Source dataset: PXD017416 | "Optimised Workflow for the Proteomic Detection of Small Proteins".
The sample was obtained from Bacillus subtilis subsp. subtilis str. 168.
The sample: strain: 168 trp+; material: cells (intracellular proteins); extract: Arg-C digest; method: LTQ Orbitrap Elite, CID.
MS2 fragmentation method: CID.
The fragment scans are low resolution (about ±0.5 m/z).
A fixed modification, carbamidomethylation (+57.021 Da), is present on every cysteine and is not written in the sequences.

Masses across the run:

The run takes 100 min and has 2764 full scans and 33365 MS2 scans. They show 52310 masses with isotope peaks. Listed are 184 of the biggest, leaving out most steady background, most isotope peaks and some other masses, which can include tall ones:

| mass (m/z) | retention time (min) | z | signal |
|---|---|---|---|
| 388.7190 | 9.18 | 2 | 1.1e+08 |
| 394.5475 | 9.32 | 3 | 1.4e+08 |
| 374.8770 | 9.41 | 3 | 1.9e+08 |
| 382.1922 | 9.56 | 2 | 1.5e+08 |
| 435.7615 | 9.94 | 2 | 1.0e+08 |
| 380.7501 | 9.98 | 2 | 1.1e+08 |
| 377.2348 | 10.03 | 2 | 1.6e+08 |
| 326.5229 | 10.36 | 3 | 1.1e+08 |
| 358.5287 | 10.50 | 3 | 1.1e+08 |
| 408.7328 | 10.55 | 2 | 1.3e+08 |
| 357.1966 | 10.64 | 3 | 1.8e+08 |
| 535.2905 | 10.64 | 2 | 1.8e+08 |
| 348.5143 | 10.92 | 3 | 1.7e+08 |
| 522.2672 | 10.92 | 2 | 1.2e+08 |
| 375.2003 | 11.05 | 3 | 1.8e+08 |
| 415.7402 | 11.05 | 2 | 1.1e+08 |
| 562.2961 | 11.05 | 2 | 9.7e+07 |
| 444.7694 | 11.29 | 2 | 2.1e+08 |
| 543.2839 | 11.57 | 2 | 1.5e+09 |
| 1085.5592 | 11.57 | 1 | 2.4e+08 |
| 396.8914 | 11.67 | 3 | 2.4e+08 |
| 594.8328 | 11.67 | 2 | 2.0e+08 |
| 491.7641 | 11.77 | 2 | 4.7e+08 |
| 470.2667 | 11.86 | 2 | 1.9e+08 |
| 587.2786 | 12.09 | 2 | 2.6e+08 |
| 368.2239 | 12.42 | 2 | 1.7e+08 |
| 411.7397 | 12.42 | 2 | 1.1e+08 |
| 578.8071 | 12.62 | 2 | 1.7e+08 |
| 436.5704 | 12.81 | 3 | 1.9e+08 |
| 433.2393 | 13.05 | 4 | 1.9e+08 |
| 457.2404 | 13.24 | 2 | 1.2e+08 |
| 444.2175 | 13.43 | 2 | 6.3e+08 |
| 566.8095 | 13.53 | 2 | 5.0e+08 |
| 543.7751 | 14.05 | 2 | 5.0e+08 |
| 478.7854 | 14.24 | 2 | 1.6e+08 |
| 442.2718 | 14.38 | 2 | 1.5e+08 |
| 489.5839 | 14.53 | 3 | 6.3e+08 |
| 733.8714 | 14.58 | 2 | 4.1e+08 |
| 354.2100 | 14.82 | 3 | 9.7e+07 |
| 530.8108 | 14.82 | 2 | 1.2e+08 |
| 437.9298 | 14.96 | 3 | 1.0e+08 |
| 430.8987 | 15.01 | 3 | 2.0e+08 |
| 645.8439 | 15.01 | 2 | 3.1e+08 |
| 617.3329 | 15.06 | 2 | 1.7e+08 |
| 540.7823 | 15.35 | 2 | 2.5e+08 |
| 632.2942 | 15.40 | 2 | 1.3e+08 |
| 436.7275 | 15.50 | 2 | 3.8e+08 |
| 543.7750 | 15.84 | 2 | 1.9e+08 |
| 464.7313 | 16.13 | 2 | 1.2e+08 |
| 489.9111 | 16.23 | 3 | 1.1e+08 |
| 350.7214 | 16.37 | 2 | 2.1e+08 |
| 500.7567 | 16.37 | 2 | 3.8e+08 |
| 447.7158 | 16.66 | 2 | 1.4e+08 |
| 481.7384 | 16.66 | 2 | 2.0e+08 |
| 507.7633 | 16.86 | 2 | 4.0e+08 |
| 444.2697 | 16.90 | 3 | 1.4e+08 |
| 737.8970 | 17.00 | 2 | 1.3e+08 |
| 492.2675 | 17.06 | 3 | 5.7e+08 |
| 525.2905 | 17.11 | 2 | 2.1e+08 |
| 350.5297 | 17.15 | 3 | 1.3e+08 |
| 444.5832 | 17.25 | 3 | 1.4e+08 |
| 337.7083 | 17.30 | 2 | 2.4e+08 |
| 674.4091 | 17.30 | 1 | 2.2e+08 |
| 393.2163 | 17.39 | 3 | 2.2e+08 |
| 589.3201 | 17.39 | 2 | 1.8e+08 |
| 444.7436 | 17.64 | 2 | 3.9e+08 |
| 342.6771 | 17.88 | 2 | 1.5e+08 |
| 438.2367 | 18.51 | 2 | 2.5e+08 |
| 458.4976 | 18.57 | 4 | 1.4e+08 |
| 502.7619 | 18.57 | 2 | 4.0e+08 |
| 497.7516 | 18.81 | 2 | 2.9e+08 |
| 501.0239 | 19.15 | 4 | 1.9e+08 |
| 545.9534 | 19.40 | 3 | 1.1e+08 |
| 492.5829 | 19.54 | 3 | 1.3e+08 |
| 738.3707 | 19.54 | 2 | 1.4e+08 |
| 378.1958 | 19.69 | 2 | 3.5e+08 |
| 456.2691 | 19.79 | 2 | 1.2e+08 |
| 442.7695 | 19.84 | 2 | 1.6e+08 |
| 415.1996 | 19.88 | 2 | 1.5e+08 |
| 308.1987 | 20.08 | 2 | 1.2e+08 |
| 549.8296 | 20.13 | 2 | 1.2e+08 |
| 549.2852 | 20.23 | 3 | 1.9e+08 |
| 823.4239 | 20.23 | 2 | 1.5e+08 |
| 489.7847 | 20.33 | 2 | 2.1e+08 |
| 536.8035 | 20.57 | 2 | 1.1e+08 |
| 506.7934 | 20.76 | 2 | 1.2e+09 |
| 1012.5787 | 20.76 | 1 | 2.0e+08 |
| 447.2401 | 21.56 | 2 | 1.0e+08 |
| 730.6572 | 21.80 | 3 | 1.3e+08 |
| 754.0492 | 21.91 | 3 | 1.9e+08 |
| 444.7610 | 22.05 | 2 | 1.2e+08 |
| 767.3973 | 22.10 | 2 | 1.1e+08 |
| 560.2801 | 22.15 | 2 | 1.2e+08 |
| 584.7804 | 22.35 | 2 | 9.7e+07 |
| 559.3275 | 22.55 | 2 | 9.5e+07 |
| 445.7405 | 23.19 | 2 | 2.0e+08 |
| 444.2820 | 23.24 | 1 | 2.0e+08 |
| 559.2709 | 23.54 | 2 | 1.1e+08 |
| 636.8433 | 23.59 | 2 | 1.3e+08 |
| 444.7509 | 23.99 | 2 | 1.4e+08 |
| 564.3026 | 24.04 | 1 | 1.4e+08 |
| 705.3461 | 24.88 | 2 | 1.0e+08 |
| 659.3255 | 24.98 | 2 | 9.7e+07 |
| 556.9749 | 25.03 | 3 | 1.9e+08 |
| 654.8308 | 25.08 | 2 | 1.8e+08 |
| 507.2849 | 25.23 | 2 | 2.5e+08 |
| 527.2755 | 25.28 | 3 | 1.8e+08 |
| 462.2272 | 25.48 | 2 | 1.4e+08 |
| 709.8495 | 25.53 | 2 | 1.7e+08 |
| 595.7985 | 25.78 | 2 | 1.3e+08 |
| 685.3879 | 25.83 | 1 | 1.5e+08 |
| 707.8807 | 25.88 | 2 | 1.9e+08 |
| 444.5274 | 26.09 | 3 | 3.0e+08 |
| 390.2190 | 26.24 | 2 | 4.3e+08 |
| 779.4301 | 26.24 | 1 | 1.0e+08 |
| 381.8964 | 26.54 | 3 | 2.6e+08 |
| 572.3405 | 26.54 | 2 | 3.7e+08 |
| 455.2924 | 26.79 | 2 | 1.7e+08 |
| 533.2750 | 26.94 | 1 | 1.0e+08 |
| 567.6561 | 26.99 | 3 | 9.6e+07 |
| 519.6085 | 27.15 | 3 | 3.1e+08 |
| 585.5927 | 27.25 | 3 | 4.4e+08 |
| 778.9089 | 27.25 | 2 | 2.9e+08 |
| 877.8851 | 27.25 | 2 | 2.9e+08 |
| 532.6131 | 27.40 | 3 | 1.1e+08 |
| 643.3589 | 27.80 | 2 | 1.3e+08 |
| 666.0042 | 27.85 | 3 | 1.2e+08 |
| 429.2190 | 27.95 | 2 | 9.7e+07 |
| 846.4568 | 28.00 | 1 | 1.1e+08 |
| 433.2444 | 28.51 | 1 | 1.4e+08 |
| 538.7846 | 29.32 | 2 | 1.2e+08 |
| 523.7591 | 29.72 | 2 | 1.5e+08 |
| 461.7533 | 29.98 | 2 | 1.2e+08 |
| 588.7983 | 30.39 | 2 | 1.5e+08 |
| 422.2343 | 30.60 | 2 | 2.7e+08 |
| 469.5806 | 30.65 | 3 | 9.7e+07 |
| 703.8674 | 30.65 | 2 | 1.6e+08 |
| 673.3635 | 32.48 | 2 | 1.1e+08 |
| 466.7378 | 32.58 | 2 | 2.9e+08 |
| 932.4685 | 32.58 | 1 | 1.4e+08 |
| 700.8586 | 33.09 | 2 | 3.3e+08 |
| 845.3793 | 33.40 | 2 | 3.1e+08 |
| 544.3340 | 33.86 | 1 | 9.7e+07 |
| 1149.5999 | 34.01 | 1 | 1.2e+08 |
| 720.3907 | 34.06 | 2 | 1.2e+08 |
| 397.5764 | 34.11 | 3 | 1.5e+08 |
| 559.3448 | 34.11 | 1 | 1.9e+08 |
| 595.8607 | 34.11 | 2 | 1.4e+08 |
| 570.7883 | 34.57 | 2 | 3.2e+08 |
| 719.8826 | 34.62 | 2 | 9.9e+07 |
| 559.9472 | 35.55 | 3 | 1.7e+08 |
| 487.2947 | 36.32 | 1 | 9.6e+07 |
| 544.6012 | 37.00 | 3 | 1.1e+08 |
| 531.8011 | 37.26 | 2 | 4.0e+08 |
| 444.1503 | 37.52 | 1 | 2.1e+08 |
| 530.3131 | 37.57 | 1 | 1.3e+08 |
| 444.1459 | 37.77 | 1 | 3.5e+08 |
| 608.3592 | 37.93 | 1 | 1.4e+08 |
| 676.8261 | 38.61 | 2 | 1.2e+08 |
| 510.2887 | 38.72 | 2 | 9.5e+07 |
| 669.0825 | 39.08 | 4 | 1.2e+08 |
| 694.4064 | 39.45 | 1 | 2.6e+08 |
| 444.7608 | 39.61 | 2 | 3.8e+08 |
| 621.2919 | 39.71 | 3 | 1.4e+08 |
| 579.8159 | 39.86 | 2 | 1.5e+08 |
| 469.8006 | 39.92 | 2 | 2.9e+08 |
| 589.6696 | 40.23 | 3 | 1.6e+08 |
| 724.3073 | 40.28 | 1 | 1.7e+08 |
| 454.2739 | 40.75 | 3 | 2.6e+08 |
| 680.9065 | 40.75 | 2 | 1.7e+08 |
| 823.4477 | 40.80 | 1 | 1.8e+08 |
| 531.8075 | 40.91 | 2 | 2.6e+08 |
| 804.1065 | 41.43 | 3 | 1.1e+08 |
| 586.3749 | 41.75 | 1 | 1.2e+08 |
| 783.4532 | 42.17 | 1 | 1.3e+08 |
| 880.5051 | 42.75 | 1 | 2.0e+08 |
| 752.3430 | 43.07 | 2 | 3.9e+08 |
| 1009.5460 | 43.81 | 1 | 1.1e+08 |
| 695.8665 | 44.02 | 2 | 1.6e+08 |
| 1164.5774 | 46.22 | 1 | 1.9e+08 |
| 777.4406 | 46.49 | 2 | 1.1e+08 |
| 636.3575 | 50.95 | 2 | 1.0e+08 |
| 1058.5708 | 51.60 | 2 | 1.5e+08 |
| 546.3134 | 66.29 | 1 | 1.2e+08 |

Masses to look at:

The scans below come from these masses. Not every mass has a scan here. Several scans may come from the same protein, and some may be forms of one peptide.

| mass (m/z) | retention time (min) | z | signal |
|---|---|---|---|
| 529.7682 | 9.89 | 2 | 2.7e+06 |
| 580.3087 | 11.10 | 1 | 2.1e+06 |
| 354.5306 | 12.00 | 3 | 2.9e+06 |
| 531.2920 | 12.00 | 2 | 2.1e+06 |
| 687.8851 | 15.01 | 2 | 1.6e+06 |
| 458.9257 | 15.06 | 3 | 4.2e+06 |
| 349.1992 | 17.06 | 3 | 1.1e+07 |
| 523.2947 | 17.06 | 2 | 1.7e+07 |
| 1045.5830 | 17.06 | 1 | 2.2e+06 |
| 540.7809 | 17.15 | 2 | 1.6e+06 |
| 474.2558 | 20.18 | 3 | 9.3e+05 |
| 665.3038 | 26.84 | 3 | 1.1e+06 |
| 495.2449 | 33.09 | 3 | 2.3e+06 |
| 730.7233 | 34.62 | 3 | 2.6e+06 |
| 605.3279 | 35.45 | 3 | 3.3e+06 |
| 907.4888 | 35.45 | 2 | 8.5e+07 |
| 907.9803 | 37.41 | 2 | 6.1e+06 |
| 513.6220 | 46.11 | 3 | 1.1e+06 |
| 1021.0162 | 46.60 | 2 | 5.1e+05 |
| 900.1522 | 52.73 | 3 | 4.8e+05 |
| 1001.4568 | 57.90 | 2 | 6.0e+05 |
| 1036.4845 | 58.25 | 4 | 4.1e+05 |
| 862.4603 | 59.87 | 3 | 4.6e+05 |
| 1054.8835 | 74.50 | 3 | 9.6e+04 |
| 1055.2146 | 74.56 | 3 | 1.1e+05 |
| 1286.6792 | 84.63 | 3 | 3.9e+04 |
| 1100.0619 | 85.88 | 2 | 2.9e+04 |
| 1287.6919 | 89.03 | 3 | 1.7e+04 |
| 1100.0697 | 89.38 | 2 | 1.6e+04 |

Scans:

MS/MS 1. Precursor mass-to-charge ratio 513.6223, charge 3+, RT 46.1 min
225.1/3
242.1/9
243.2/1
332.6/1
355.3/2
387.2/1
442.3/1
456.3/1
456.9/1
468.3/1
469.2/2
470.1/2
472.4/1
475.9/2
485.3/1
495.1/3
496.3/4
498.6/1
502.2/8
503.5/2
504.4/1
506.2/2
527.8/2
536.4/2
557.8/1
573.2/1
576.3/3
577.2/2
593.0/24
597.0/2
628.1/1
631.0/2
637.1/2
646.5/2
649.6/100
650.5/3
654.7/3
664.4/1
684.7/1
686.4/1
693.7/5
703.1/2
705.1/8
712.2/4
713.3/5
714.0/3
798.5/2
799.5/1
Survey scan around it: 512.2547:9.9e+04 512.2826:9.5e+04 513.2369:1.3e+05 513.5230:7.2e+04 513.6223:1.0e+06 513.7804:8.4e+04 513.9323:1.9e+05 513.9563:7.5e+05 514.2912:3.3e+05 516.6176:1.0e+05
Rank 1: LQILQWLKEPDR
P(correct): 99%
Could also be: none close
Protein: Uncharacterized HTH-type transcriptional regulator YbzH (ybzH, C0H3S9)
Annotated peaks: 225.1 (b2-NH3) | 242.1 (b2) | 355.3 (b3) | 503.5 (b8-H2O(2+)) | 536.4 (y8(2+)) | 593.0 (y9(2+)) | 649.6 (y10(2+)) | 713.3 (y11(2+))

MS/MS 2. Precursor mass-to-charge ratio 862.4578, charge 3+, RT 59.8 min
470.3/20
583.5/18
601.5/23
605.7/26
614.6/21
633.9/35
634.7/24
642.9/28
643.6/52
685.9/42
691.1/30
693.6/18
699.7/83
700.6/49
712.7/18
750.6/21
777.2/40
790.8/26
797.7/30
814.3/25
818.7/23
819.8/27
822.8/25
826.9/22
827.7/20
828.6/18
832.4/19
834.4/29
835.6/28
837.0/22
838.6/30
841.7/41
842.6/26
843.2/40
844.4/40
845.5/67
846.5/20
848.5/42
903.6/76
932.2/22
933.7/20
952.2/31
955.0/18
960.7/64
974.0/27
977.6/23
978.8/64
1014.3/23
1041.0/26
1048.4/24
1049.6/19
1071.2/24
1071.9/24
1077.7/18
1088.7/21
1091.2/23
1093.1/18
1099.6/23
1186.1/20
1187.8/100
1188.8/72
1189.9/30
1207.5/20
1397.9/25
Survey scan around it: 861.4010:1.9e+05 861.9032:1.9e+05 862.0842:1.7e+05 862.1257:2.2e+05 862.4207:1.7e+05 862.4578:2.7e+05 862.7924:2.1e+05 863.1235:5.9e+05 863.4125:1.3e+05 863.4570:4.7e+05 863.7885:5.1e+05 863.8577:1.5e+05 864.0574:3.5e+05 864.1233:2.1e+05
Rank 1: HYLERVSQ(deam)LTGIPLSIFSVGPDR
P(correct): 25%
Could also be: HYLER(cit)VSQLTGIPLSIFSVGPDR, probability 10%
These differ only in where the modification sits.
Protein: Adenylosuccinate synthetase (purA, P29726), if the peptide is right
Annotated peaks for the first candidate: 643.6 (b11(2+)) | 691.1 (b12-H2O(2+)) | 699.7 (b12(2+) or b5) | 777.2 (y7) | 848.5 (b15(2+)) | 977.6 (y9) | 978.8 (b17(2+)) | 1071.9 (b19(2+)) | 1091.2 (b20-H2O(2+)) | 1187.8 (y11) | 1188.8 (y11 13C)

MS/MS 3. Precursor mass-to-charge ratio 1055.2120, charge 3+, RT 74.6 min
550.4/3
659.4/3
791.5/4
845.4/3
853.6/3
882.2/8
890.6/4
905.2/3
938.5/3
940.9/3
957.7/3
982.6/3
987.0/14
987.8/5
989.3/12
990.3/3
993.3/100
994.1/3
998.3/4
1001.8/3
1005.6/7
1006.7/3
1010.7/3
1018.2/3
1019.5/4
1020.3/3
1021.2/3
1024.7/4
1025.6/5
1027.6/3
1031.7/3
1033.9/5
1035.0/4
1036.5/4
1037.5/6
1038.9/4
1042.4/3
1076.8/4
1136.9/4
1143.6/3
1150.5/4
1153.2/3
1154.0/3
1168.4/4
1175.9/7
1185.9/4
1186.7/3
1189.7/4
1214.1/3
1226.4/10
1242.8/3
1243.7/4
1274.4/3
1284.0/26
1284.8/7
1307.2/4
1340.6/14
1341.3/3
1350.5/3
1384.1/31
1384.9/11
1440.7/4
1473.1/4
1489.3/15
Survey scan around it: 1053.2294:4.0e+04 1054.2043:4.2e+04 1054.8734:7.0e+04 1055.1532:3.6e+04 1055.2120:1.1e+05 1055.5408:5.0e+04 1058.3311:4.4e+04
Rank 1: ANPISIDTEMITLGQ(deam)FLKLADVIQSGGMAK selected as M+1
P(correct): 70%
Could also be: AN(deam)PISIDTEMITLGQFLKLADVIQSGGMAK selected as M+1, probability 20%
Protein: Probable ribosome maturation protein RlbA (rlbA, P05650)
Annotated peaks for the first candidate: 550.4 (y6) | 791.5 (y8) | 890.6 (y9) | 993.3 (y28(3+)) | 1005.6 (y10) | 1006.7 (y10 13C) | 1076.8 (y11) | 1189.7 (y12) | 1284.0 (y24(2+)) | 1340.6 (y25(2+)) | 1384.1 (y26(2+)) | 1489.3 (y28(2+))

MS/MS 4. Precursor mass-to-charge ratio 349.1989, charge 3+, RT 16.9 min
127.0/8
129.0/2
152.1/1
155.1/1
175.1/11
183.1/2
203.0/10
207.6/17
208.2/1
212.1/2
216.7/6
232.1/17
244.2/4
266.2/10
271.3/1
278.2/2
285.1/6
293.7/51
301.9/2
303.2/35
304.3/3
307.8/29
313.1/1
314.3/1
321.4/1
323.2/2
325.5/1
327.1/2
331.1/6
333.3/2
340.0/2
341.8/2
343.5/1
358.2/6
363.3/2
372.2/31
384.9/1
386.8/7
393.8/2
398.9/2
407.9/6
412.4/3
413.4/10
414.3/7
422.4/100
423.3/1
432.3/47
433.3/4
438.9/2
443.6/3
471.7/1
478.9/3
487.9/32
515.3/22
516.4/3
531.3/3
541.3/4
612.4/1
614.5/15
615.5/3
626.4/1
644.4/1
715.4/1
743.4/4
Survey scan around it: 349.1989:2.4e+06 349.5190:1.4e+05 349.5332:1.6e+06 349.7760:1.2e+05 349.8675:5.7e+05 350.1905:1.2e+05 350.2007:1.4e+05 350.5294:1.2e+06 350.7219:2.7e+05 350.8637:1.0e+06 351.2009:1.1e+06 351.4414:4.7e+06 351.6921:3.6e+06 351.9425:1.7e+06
Rank 1: AMKLAVEAGR
P(correct): 99%
Could also be: none close
Protein: Thiazole synthase (thiG, O31618)
Annotated peaks: 175.1 (y1) | 203.0 (b2) | 216.7 (y4(2+)) | 232.1 (y2) | 266.2 (y5(2+)) | 285.1 (y3-H2O) | 303.2 (y3) | 307.8 (b6(2+)) | 331.1 (b3) | 358.2 (y7(2+)) | 372.2 (b7(2+)) | 407.9 (b8(2+)) | 413.4 (y8-H2O(2+)) | 422.4 (y8(2+)) | 432.3 (y4) | 433.3 (y4 13C) | 487.9 (y9(2+)) | 515.3 (b5) | 516.4 (b5 13C) | 531.3 (y5) | 614.5 (b6) | 615.5 (b6 13C) | 743.4 (b7)

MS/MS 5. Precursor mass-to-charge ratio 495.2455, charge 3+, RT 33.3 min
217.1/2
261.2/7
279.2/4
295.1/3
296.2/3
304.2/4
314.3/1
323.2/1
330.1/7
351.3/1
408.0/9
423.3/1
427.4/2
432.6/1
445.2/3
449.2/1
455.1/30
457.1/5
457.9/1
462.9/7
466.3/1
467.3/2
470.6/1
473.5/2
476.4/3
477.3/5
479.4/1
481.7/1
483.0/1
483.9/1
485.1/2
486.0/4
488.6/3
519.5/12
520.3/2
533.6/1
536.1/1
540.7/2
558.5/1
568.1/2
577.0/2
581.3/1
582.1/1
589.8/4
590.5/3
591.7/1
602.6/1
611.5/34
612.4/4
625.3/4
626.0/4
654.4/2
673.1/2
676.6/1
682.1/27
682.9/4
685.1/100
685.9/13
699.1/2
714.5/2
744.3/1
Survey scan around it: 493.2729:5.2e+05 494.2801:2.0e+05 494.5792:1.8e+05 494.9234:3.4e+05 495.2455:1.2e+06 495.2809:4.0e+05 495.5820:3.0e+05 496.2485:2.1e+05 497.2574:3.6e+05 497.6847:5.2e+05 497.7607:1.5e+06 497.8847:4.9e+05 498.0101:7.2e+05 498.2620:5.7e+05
Rank 1: no peptide assigned

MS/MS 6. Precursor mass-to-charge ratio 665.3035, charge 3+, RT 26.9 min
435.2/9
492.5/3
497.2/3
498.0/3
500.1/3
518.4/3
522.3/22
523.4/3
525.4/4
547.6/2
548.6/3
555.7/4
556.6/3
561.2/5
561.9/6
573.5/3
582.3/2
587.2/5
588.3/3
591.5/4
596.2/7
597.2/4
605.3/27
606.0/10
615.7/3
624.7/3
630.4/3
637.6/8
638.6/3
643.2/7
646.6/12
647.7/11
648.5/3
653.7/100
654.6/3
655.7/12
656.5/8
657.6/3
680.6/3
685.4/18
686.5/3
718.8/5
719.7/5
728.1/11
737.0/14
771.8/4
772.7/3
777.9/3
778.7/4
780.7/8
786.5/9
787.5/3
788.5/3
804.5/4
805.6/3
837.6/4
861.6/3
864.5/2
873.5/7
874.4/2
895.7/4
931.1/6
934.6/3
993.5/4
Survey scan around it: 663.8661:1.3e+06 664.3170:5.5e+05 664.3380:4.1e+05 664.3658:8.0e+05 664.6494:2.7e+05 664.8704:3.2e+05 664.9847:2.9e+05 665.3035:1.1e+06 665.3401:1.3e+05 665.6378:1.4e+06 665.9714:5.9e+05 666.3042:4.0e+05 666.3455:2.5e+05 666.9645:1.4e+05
Rank 1: KLCGEFEEQSTYSPYR
P(correct): 50%
Could also be: KICGEFEEQSTYSPYR, probability 50%
Mass alone cannot separate the I and L versions.
Protein: UPF0223 protein YktA (yktA, Q45497)
Annotated peaks for the first candidate: 435.2 (y3) | 522.3 (y4) | 523.4 (y4 13C) | 605.3 (b10(2+)) | 646.6 (b11-H2O(2+)) | 655.7 (b11(2+)) | 685.4 (y5) | 686.5 (y5 13C) | 728.1 (b12-H2O(2+)) | 737.0 (b12(2+)) | 780.7 (b13(2+)) | 786.5 (y6) | 787.5 (y6 13C) | 864.5 (b7) | 873.5 (y7) | 874.4 (y7 13C) | 993.5 (b8)

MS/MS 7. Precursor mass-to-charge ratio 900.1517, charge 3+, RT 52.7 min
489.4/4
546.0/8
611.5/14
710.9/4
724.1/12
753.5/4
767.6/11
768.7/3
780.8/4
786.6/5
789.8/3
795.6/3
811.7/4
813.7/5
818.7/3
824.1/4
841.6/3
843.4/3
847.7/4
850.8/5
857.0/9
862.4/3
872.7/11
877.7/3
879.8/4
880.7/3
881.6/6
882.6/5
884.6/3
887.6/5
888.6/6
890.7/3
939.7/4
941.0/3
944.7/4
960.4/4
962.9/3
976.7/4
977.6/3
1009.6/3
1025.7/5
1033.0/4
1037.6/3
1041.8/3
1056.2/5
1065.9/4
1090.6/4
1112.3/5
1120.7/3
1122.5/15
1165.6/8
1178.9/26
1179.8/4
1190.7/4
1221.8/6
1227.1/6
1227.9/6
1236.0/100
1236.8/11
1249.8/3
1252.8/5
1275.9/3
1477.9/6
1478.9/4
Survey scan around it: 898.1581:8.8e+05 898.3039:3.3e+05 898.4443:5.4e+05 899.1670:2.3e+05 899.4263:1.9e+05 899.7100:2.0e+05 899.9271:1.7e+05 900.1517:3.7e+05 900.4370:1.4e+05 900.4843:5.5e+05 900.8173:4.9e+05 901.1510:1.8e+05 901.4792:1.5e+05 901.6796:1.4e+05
Rank 1: KLEELGVHAIMPGASPIGSGQGILNPL
P(correct): 90%
Could also be: none close
Protein: Thiazole synthase (thiG, O31618)
Annotated peaks: 546.0 (b10(2+)) | 611.5 (b11(2+)) | 724.1 (b14(2+)) | 767.6 (b15(2+)) | 872.7 (b17(2+)) | 944.7 (b19(2+)) | 1090.6 (b10) | 1122.5 (b23(2+)) | 1165.6 (y12) | 1178.9 (b24(2+)) | 1221.8 (b11) | 1236.0 (b25(2+)) | 1252.8 (y13) | 1477.9 (y16) | 1478.9 (y16 13C)

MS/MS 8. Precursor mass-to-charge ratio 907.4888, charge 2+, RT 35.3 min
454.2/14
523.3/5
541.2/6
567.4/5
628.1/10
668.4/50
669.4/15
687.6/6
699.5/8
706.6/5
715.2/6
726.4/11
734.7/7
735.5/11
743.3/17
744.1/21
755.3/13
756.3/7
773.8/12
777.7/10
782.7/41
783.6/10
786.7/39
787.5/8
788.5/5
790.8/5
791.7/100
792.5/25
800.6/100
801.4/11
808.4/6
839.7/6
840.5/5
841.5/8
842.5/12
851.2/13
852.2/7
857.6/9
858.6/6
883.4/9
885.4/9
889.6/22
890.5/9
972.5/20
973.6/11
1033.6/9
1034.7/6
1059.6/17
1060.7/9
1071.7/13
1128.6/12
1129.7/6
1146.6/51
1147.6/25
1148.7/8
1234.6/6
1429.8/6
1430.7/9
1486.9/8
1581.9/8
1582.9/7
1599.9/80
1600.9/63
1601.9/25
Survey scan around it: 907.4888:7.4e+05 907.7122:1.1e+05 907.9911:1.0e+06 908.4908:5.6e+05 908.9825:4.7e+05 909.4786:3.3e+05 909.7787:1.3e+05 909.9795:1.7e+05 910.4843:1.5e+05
Rank 1: IPLKQYGTASSPGEGLPV
P(correct): 99%
Could also be: none close
Protein: Thiazole synthase (thiG, O31618)
Annotated peaks: 668.4 (y7) | 669.4 (y7 13C) | 726.4 (b6-NH3) | 743.3 (b6) | 744.1 (b15(2+)) | 755.3 (y8) | 756.3 (y8 13C) | 800.6 (b7) | 801.4 (b7 13C) | 842.5 (y9) | 851.2 (y17(2+)) | 883.4 (b8-H2O) | 972.5 (b9) | 973.6 (b9 13C) | 1059.6 (b10) | 1060.7 (b10 13C) | 1071.7 (y12) | 1128.6 (b11-H2O) | 1146.6 (b11) | 1147.6 (b11 13C) | 1234.6 (y13) | 1429.8 (b14) | 1486.9 (b15) | 1581.9 (b16-H2O) | 1599.9 (b16) | 1600.9 (b16 13C)

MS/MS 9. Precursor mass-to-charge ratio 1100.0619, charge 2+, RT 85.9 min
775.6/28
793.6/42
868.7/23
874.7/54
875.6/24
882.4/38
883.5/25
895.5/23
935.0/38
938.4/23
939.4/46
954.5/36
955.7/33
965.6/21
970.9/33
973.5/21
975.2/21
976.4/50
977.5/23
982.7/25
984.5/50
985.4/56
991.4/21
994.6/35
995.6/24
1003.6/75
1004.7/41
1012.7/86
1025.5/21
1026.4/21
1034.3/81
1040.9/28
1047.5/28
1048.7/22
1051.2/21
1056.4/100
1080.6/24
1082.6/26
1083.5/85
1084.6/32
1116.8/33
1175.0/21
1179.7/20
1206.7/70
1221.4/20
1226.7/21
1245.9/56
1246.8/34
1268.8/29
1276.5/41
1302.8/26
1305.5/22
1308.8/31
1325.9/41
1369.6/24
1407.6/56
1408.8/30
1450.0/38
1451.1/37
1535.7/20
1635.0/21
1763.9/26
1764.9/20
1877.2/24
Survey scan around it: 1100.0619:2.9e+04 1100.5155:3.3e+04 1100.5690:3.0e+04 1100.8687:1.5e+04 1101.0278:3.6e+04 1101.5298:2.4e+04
Rank 1: KLYVGDVVEIEGFGSFQVVN
P(correct): 99%
Could also be: none close
Protein: Probable ribosome maturation protein RlbA (rlbA, P05650)
Annotated peaks: 775.6 (b7) | 874.7 (b8) | 875.6 (b8 13C) | 954.5 (y9) | 1003.6 (b9) | 1004.7 (b9 13C) | 1034.3 (b19(2+)) | 1083.5 (y10) | 1084.6 (y10 13C) | 1116.8 (b10) | 1179.7 (y11-NH3) | 1245.9 (b11) | 1246.8 (b11 13C) | 1302.8 (b12) | 1325.9 (y12) | 1450.0 (b13) | 1451.1 (b13 13C)

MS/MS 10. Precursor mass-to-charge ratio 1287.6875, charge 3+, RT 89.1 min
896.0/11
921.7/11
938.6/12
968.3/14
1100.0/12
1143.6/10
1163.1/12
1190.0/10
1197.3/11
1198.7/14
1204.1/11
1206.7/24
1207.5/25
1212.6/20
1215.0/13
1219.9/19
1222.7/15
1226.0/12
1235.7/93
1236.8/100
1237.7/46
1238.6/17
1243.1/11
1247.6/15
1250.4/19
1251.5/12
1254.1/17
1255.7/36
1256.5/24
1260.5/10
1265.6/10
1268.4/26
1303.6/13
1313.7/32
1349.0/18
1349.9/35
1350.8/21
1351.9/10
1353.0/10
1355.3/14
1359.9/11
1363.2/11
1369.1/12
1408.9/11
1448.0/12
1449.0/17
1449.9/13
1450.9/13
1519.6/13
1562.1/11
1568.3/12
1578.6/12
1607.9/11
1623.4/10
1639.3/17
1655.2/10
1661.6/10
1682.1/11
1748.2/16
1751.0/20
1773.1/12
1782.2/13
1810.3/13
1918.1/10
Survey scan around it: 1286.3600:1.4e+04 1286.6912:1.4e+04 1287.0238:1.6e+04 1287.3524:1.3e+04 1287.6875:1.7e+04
Rank 1: no peptide assigned

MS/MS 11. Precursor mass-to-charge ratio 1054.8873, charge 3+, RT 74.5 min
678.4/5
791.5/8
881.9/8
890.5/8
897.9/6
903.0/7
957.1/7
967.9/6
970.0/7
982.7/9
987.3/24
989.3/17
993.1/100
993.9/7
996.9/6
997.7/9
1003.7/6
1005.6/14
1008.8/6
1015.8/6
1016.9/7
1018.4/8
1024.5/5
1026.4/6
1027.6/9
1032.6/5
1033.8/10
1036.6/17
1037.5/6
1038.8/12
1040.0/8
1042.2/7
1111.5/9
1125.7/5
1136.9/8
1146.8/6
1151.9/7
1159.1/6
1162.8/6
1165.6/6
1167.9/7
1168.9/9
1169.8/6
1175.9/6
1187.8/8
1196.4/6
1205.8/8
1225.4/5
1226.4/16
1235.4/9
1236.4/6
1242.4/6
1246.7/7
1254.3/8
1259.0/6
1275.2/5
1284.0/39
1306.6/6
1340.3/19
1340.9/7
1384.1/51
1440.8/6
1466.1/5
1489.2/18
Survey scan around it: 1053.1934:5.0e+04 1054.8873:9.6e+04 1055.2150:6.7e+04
Rank 1: ANPISIDTEMITLGQFLKLADVIQSGGMAK selected as M+1
P(correct): 90%
Could also be: none close
Protein: Probable ribosome maturation protein RlbA (rlbA, P05650)
Annotated peaks: 678.4 (y7) | 791.5 (y8) | 881.9 (y17(2+)) | 890.5 (y9) | 987.3 (b18(2+)) | 989.3 (y19(2+)) | 993.1 (y28(3+)) | 1005.6 (y10) | 1036.6 (y20-H2O(2+)) | 1111.5 (y21(2+)) | 1136.9 (b21(2+)) | 1175.9 (y22(2+)) | 1226.4 (y23(2+)) | 1284.0 (y24(2+)) | 1340.3 (y25(2+)) | 1384.1 (y26(2+)) | 1489.2 (y28(2+))

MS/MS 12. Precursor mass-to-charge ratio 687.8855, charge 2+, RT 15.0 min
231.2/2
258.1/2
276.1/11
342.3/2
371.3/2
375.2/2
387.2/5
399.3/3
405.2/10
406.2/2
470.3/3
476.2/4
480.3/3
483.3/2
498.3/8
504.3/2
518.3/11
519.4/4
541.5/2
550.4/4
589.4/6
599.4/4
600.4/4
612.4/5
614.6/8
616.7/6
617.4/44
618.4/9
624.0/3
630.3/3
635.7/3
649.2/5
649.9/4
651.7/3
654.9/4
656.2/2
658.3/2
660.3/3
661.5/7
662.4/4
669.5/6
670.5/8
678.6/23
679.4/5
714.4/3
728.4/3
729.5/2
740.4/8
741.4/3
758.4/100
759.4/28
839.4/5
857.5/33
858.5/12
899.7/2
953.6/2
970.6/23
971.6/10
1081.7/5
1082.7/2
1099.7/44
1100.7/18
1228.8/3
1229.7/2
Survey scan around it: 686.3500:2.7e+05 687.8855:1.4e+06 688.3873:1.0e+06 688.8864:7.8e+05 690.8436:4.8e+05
Rank 1: FKEIVPGKAEEK
P(correct): 99%
Could also be: none close
Protein: UPF0223 protein YktA (yktA, Q45497)
Annotated peaks: 276.1 (y2) | 405.2 (y3 or b3) | 476.2 (y4) | 518.3 (b4) | 519.4 (b4 13C) | 589.4 (a5) | 599.4 (b5-H2O) | 614.6 (y11(2+)) | 617.4 (b5) | 618.4 (b5 13C) | 661.5 (y6) | 714.4 (b6) | 740.4 (y7-H2O) | 758.4 (y7) | 759.4 (y7 13C) | 857.5 (y8) | 858.5 (y8 13C) | 970.6 (y9 or b9) | 1099.7 (y10 or b10) | 1228.8 (b11) | 1229.7 (b11 13C)

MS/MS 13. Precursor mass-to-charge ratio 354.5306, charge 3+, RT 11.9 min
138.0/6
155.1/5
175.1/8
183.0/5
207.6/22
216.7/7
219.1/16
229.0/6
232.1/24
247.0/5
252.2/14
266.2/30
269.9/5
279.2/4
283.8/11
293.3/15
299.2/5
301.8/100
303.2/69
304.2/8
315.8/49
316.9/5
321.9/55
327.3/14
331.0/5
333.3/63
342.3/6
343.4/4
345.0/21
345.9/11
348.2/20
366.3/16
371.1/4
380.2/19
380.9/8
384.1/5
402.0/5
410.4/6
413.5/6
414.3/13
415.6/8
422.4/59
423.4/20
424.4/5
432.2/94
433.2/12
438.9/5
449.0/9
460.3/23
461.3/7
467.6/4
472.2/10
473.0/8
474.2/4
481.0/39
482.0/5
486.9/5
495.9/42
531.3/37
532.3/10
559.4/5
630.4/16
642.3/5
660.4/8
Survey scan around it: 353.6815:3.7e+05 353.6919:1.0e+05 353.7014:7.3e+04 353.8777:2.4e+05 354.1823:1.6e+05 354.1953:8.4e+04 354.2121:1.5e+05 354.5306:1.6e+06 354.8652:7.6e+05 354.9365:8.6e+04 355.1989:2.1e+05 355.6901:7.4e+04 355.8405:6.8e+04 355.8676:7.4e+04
Relative to scan 4, the neutral mass is about 16.00 Da heavier. Shared peaks include scan 4's y1, y2, y3, y4, y4(2+) and y8(2+). Shifted by that mass, divided by the ion's charge: that scan's b2 to 219.1, b6 to 630.4, b6(2+) to 315.8, b7(2+) to 380.2, y9(2+) to 495.9.
Rank 1: AM(ox)KLAVEAGR
P(correct): 99%
Could also be: none close
Protein: Thiazole synthase (thiG, O31618)
Annotated peaks: 175.1 (y1) | 216.7 (y4(2+)) | 219.1 (b2) | 232.1 (y2) | 266.2 (y5(2+) or b5(2+)) | 301.8 (y6(2+)) | 303.2 (y3) | 315.8 (b6(2+)) | 380.2 (b7(2+)) | 422.4 (y8(2+)) | 432.2 (y4) | 433.2 (y4 13C) | 460.3 (b4) | 461.3 (b4 13C) | 495.9 (y9(2+)) | 531.3 (y5 or b5) | 630.4 (b6)

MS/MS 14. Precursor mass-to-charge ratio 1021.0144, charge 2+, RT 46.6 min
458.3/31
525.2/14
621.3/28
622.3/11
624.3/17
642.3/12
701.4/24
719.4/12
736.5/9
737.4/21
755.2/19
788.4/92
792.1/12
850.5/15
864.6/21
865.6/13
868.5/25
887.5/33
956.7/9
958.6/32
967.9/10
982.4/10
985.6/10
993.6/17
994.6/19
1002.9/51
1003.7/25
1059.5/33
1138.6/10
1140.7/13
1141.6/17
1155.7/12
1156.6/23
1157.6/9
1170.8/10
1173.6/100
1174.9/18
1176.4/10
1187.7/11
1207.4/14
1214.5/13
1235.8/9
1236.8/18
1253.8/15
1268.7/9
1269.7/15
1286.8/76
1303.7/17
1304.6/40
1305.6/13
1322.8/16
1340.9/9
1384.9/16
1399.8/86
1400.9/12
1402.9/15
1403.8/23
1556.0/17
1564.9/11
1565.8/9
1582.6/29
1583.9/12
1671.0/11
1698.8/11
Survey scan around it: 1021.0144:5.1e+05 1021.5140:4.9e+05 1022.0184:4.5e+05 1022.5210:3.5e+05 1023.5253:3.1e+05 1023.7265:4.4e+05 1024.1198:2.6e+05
Rank 1: ELGADGVLLNTAVSGADDPVK
P(correct): 99%
Could also be: none close
Protein: Thiazole synthase (thiG, O31618)
Annotated peaks: 458.3 (y4) | 525.2 (b6-H2O) | 624.3 (b7-H2O) | 642.3 (b7) | 701.4 (y7) | 737.4 (b8-H2O) | 788.4 (y8) | 850.5 (b9-H2O) | 868.5 (b9) | 887.5 (y9) | 956.7 (y20(2+)) | 958.6 (y10) | 982.4 (b10) | 1059.5 (y11) | 1156.6 (y12-NH3) | 1157.6 (y12-NH3 13C) | 1173.6 (y12) | 1235.8 (b13-H2O) | 1253.8 (b13) | 1268.7 (y13-H2O) | 1269.7 (y13-NH3) | 1286.8 (y13) | 1322.8 (b14-H2O) | 1340.9 (b14) | 1399.8 (y14) | 1400.9 (y14 13C) | 1556.0 (y16) | 1583.9 (b17) | 1671.0 (y17) | 1698.8 (b18)

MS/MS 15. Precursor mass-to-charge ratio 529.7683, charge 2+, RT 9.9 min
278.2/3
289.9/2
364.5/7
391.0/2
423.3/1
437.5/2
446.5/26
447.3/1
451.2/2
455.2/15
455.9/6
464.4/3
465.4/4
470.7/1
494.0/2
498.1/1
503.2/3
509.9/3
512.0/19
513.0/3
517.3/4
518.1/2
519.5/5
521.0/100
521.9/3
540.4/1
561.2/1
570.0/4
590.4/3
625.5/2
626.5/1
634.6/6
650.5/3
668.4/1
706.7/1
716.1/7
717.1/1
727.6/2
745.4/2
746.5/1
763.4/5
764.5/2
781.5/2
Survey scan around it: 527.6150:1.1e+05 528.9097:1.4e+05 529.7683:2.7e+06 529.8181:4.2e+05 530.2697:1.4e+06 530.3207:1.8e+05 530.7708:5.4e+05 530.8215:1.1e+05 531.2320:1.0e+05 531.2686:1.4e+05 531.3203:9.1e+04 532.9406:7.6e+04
Rank 1: ESDHAKIKM
P(correct): 99%
Could also be: none close
Protein: UPF0223 protein YktA (yktA, Q45497)
Annotated peaks: 278.2 (y2) | 364.5 (y6(2+)) | 446.5 (b8-H2O(2+)) | 451.2 (b4-H2O) | 455.2 (b8(2+)) | 465.4 (y8(2+)) | 519.5 (y4) | 521.0 (precursor-H2O(2+)) | 590.4 (y5) | 763.4 (b7-H2O) | 781.5 (b7)

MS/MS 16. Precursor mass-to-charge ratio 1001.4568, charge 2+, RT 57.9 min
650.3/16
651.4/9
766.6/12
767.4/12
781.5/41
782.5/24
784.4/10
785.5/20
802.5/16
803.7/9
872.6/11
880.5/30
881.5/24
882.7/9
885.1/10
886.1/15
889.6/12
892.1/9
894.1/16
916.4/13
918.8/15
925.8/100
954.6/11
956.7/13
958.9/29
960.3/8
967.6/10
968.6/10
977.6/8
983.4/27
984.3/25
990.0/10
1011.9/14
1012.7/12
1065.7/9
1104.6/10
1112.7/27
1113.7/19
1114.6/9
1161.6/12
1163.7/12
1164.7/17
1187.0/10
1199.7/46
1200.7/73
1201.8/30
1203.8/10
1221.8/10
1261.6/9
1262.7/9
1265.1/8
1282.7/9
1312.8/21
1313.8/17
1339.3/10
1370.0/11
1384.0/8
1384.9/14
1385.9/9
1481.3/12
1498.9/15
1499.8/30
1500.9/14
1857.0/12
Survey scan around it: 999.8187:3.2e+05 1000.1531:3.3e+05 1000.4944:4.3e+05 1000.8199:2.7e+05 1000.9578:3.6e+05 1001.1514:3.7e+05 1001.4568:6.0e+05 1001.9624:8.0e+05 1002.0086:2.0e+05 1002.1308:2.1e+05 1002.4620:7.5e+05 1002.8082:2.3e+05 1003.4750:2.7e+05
Rank 1: unknown

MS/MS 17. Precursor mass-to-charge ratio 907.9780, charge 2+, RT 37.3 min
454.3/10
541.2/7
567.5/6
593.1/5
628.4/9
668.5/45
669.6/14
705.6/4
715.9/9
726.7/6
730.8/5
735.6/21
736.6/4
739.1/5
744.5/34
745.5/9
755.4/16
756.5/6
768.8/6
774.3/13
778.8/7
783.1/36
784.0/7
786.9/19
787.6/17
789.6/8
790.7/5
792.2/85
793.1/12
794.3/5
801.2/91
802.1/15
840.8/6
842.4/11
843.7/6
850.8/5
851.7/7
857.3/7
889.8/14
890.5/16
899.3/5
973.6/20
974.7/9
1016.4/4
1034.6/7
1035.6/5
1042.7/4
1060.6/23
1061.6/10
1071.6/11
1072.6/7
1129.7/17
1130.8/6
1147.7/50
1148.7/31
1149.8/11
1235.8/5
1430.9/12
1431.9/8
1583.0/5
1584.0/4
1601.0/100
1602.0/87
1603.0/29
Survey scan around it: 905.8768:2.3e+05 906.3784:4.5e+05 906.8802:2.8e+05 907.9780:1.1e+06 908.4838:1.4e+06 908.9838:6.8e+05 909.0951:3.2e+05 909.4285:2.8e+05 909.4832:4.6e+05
Relative to scan 8, this peptide measures about 0.98 Da heavier. The peaks in common include that scan's y7, y8, y9 and y12.
Rank 1: IPLKQ(deam)YGTASSPGEGLPV
P(correct): 65%
Could also be: none close
Protein: Thiazole synthase (thiG, O31618), if the peptide is right
Annotated peaks: 668.5 (y7) | 669.6 (y7 13C) | 715.9 (b14(2+)) | 726.7 (b6-H2O) | 744.5 (b6) | 745.5 (b6 13C) | 755.4 (y8) | 756.5 (y8 13C) | 801.2 (b16(2+) or b7) | 842.4 (y9) | 851.7 (y17(2+)) | 899.3 (precursor-H2O(2+)) | 973.6 (b9) | 974.7 (b9 13C) | 1042.7 (b10-H2O) | 1060.6 (b10) | 1061.6 (b10 13C) | 1071.6 (y12) | 1072.6 (y12 13C) | 1129.7 (b11-H2O) | 1147.7 (b11) | 1148.7 (b11 13C) | 1430.9 (b14) | 1431.9 (b14 13C) | 1583.0 (b16-H2O) | 1601.0 (b16) | 1602.0 (b16 13C)

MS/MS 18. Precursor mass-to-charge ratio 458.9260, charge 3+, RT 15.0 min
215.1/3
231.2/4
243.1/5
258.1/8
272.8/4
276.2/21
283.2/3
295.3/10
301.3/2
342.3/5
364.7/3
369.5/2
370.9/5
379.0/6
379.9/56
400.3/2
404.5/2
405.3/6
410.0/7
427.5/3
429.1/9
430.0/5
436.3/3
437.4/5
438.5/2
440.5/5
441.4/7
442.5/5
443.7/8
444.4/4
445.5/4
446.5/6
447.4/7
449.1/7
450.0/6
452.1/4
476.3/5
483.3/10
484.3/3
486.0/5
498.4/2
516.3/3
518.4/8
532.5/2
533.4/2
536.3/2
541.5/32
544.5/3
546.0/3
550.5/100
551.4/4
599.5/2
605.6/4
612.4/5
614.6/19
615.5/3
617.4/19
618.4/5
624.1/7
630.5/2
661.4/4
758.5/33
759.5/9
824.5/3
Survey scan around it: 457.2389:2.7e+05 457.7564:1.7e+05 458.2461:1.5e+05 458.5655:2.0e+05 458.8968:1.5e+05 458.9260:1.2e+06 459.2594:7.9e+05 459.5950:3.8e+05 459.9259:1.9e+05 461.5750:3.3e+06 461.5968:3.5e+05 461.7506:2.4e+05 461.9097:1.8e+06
The same neutral mass as scan 12, in a different charge state and at about the same time. Shared peaks include that scan's b4, b5, y4, y6, y7 and y11(2+).
Rank 1: FKEIVPGKAEEK
P(correct): 99%
Could also be: none close
Protein: UPF0223 protein YktA (yktA, Q45497)
Annotated peaks: 258.1 (y2-H2O or b2-H2O) | 276.2 (y2 or b2) | 379.9 (y7(2+)) | 429.1 (y8(2+)) | 476.3 (y4) | 518.4 (b4) | 541.5 (b10-H2O(2+) or y10-H2O(2+)) | 550.5 (y10(2+) or b10(2+)) | 599.5 (b5-H2O) | 614.6 (y11(2+)) | 617.4 (b5) | 618.4 (b5 13C) | 661.4 (y6) | 758.5 (y7) | 759.5 (y7 13C)

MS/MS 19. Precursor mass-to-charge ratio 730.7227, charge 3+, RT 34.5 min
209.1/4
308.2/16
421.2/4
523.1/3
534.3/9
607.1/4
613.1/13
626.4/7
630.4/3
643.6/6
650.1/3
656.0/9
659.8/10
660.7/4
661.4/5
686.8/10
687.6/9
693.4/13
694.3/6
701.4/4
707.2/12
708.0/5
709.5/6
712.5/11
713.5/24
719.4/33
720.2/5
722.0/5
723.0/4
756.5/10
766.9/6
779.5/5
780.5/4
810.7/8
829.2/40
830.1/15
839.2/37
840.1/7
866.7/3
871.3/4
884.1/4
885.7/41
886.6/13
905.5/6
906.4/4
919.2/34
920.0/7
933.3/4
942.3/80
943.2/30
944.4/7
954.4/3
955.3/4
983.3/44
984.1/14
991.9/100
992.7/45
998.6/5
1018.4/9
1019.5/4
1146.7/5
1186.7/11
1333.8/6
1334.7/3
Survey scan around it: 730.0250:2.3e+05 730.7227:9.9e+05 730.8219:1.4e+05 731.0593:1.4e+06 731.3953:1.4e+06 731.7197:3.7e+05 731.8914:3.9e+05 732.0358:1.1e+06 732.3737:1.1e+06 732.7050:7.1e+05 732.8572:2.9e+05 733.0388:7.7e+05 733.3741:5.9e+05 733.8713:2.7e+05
Rank 1: AHVILPYHLKLDEVEEER
P(correct): 99%
Could also be: none close
Protein: Adenylosuccinate synthetase (purA, P29726)
Annotated peaks: 209.1 (b2) | 308.2 (b3) | 421.2 (b4) | 523.1 (b9(2+)) | 534.3 (b5) | 630.4 (y10(2+)) | 643.6 (b11(2+)) | 707.2 (y17(3+)) | 756.5 (b13-H2O(2+)) | 829.2 (y13(2+)) | 885.7 (y14(2+)) | 905.5 (y7) | 906.4 (y7 13C) | 942.3 (y15(2+)) | 991.9 (y16(2+)) | 1018.4 (y8) | 1019.5 (y8 13C) | 1146.7 (y9)

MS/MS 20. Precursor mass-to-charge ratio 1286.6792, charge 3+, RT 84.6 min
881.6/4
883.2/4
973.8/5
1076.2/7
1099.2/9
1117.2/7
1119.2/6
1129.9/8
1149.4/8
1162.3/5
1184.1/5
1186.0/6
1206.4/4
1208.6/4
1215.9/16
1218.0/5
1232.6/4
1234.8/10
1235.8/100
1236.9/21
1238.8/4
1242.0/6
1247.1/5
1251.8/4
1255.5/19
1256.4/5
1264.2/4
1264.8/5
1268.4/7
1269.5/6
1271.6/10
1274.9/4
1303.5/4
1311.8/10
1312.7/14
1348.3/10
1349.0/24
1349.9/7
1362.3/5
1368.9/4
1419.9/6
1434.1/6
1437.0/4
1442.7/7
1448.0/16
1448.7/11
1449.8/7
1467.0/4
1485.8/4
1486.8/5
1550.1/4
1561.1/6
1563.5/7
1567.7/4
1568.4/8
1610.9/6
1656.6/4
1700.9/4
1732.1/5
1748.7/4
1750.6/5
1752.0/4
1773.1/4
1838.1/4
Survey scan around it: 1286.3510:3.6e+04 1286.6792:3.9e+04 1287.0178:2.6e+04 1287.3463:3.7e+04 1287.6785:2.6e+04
Rank 1: SLLPDPVETLKASEQLLEEGFIVLPYTSDDVVLAR selected as M+1
P(correct): 30%
Could also be: SLLPDPVETLKASEQ(deam)LLEEGFIVLPYTSDDVVLAR, probability 20%
Deamidation and a 13C precursor both add about 1 Da.
Protein: Thiazole synthase (thiG, O31618), if the peptide is right
Annotated peaks for the first candidate: 1149.4 (b21(2+)) | 1235.8 (y11) | 1236.9 (y11 13C) | 1255.5 (b23(2+)) | 1264.8 (b12) | 1311.8 (b24(2+)) | 1349.0 (y12) | 1349.9 (y12 13C) | 1448.0 (y13) | 1561.1 (y14) | 1568.4 (y28(2+))

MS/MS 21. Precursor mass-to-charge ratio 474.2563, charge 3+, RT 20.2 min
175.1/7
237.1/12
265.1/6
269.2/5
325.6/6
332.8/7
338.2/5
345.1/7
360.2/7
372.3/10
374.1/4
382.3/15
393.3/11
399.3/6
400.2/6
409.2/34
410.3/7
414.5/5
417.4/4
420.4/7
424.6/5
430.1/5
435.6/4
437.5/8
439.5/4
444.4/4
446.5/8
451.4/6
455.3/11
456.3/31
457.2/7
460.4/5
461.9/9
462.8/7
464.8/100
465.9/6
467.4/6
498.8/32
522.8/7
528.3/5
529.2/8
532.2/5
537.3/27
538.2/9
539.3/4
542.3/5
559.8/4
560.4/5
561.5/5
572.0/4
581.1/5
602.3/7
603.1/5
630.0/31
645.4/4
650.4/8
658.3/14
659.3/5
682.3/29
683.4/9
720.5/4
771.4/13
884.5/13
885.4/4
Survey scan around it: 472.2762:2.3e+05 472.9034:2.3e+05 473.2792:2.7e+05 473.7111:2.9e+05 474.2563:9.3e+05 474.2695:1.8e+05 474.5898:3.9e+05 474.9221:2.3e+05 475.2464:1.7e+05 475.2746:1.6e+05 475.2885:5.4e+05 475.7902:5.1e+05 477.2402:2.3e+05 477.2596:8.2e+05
Rank 1: GADREELLKAYR
P(correct): 99%
Could also be: none close
Protein: UPF0223 protein YktA (yktA, Q45497)
Annotated peaks: 175.1 (y1) | 338.2 (y2) | 372.3 (a4) | 382.3 (y6(2+)) | 393.3 (y9(3+)) | 409.2 (y3) | 410.3 (y3 13C) | 455.3 (y11(3+)) | 529.2 (b5) | 537.3 (y4) | 538.2 (y4 13C) | 542.3 (b10(2+)) | 650.4 (y5) | 658.3 (b6) | 659.3 (b6 13C) | 682.3 (y11(2+)) | 771.4 (b7) | 884.5 (b8) | 885.4 (b8 13C)

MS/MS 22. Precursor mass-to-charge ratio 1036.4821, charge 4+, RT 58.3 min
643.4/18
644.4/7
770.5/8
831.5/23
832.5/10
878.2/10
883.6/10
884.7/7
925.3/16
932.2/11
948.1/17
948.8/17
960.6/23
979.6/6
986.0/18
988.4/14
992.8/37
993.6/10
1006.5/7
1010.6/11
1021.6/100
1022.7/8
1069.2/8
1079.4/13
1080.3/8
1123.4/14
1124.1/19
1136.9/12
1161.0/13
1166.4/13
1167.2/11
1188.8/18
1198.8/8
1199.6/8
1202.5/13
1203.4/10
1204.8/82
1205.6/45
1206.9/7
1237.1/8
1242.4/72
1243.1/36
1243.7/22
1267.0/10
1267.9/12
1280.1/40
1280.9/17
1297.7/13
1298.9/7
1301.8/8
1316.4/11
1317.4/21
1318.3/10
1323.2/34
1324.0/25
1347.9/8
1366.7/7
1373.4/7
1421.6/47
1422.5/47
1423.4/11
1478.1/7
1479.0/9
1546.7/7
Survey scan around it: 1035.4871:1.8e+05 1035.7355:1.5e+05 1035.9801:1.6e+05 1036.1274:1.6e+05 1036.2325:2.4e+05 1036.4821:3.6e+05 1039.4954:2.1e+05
Rank 1: unidentified

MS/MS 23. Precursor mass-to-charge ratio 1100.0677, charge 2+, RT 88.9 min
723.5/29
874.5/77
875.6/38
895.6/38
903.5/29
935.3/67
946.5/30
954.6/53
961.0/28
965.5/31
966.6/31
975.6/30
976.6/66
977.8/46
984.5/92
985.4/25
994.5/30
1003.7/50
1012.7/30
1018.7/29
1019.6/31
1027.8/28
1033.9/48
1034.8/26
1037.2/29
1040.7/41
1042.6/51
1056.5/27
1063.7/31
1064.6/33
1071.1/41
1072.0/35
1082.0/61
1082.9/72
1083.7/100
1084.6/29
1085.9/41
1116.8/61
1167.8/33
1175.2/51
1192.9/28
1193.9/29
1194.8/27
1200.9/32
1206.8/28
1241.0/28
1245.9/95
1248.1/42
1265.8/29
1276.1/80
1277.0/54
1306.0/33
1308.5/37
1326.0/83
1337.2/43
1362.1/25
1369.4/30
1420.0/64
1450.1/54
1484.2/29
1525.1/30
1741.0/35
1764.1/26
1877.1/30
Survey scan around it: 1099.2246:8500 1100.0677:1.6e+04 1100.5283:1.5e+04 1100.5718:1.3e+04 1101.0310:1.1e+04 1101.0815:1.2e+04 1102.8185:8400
The same precursor as scan 9, but 3 min later. The peaks in common include that scan's b8, b9, b10, b11, y9, y10 and y12.
Rank 1: KLYVGDVVEIEGFGSFQVVN
P(correct): 90%
Could also be: none close
Protein: Probable ribosome maturation protein RlbA (rlbA, P05650)
Annotated peaks: 874.5 (b8) | 875.6 (b8 13C) | 935.3 (b17(2+)) | 954.6 (y9) | 1003.7 (b9) | 1083.7 (y10) | 1084.6 (y10 13C) | 1116.8 (b10) | 1245.9 (b11) | 1326.0 (y12) | 1741.0 (b16)

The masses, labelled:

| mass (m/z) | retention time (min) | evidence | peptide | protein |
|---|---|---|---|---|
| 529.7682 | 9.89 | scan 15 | ESDHAKIKM | yktA |
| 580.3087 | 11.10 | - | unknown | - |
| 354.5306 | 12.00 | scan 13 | AM(ox)KLAVEAGR | thiG |
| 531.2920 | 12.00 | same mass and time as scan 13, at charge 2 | AM(ox)KLAVEAGR | thiG |
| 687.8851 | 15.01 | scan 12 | FKEIVPGKAEEK | yktA |
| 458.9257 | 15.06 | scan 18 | FKEIVPGKAEEK | yktA |
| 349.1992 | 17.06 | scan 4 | AMKLAVEAGR | thiG |
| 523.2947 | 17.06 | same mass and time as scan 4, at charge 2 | AMKLAVEAGR | thiG |
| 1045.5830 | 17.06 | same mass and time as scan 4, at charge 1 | AMKLAVEAGR | thiG |
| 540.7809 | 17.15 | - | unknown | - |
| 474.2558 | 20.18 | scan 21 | GADREELLKAYR | yktA |
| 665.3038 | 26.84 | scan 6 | KLCGEFEEQSTYSPYR (I or L uncertain) | yktA |
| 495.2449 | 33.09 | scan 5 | unknown | - |
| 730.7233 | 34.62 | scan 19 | AHVILPYHLKLDEVEEER | purA |
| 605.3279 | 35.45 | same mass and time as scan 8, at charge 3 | IPLKQYGTASSPGEGLPV | thiG |
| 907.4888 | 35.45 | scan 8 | IPLKQYGTASSPGEGLPV | thiG |
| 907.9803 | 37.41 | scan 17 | IPLKQ(deam)YGTASSPGEGLPV (uncertain) | thiG, if the peptide is right |
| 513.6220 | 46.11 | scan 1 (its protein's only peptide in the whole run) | LQILQWLKEPDR | ybzH (rests on one peptide) |
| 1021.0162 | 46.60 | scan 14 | ELGADGVLLNTAVSGADDPVK | thiG |
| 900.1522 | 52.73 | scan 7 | KLEELGVHAIMPGASPIGSGQGILNPL | thiG |
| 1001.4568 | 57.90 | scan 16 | unknown | - |
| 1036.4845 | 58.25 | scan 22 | unknown | - |
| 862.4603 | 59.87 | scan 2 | HYLERVSQ(deam)LTGIPLSIFSVGPDR (only a guess) | purA, if the peptide is right |
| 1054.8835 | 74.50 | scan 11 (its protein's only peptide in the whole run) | ANPISIDTEMITLGQFLKLADVIQSGGMAK selected as M+1 | rlbA (rests on one peptide) |
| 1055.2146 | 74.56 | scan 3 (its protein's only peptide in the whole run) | ANPISIDTEMITLGQ(deam)FLKLADVIQSGGMAK selected as M+1 (uncertain) | rlbA (rests on one peptide) |
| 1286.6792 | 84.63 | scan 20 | SLLPDPVETLKASEQLLEEGFIVLPYTSDDVVLAR selected as M+1 (only a guess) | thiG, if the peptide is right |
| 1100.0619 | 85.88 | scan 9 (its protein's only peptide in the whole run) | KLYVGDVVEIEGFGSFQVVN | rlbA (rests on one peptide) |
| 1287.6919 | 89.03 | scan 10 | unknown | - |
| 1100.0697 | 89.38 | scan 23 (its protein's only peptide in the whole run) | KLYVGDVVEIEGFGSFQVVN | rlbA (rests on one peptide) |

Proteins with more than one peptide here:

- Scans 3, 9, 11 and 23: 2 peptides of Probable ribosome maturation protein RlbA (rlbA, P05650). These scans cover residues 2-31 and 52-71 of its 71 residues.
- Scans 4, 7, 8, 13 and 14: 4 peptides of Thiazole synthase (thiG, O31618). These scans cover residues 142-168, 198-218, 222-231 and 239-256 of its 256 residues. Scans 17 and 20 may belong here too.
- Scans 6, 12, 15, 18 and 21: 4 peptides of UPF0223 protein YktA (yktA, Q45497). These scans cover residues 33-44, 46-73 and 80-88 of its 88 residues.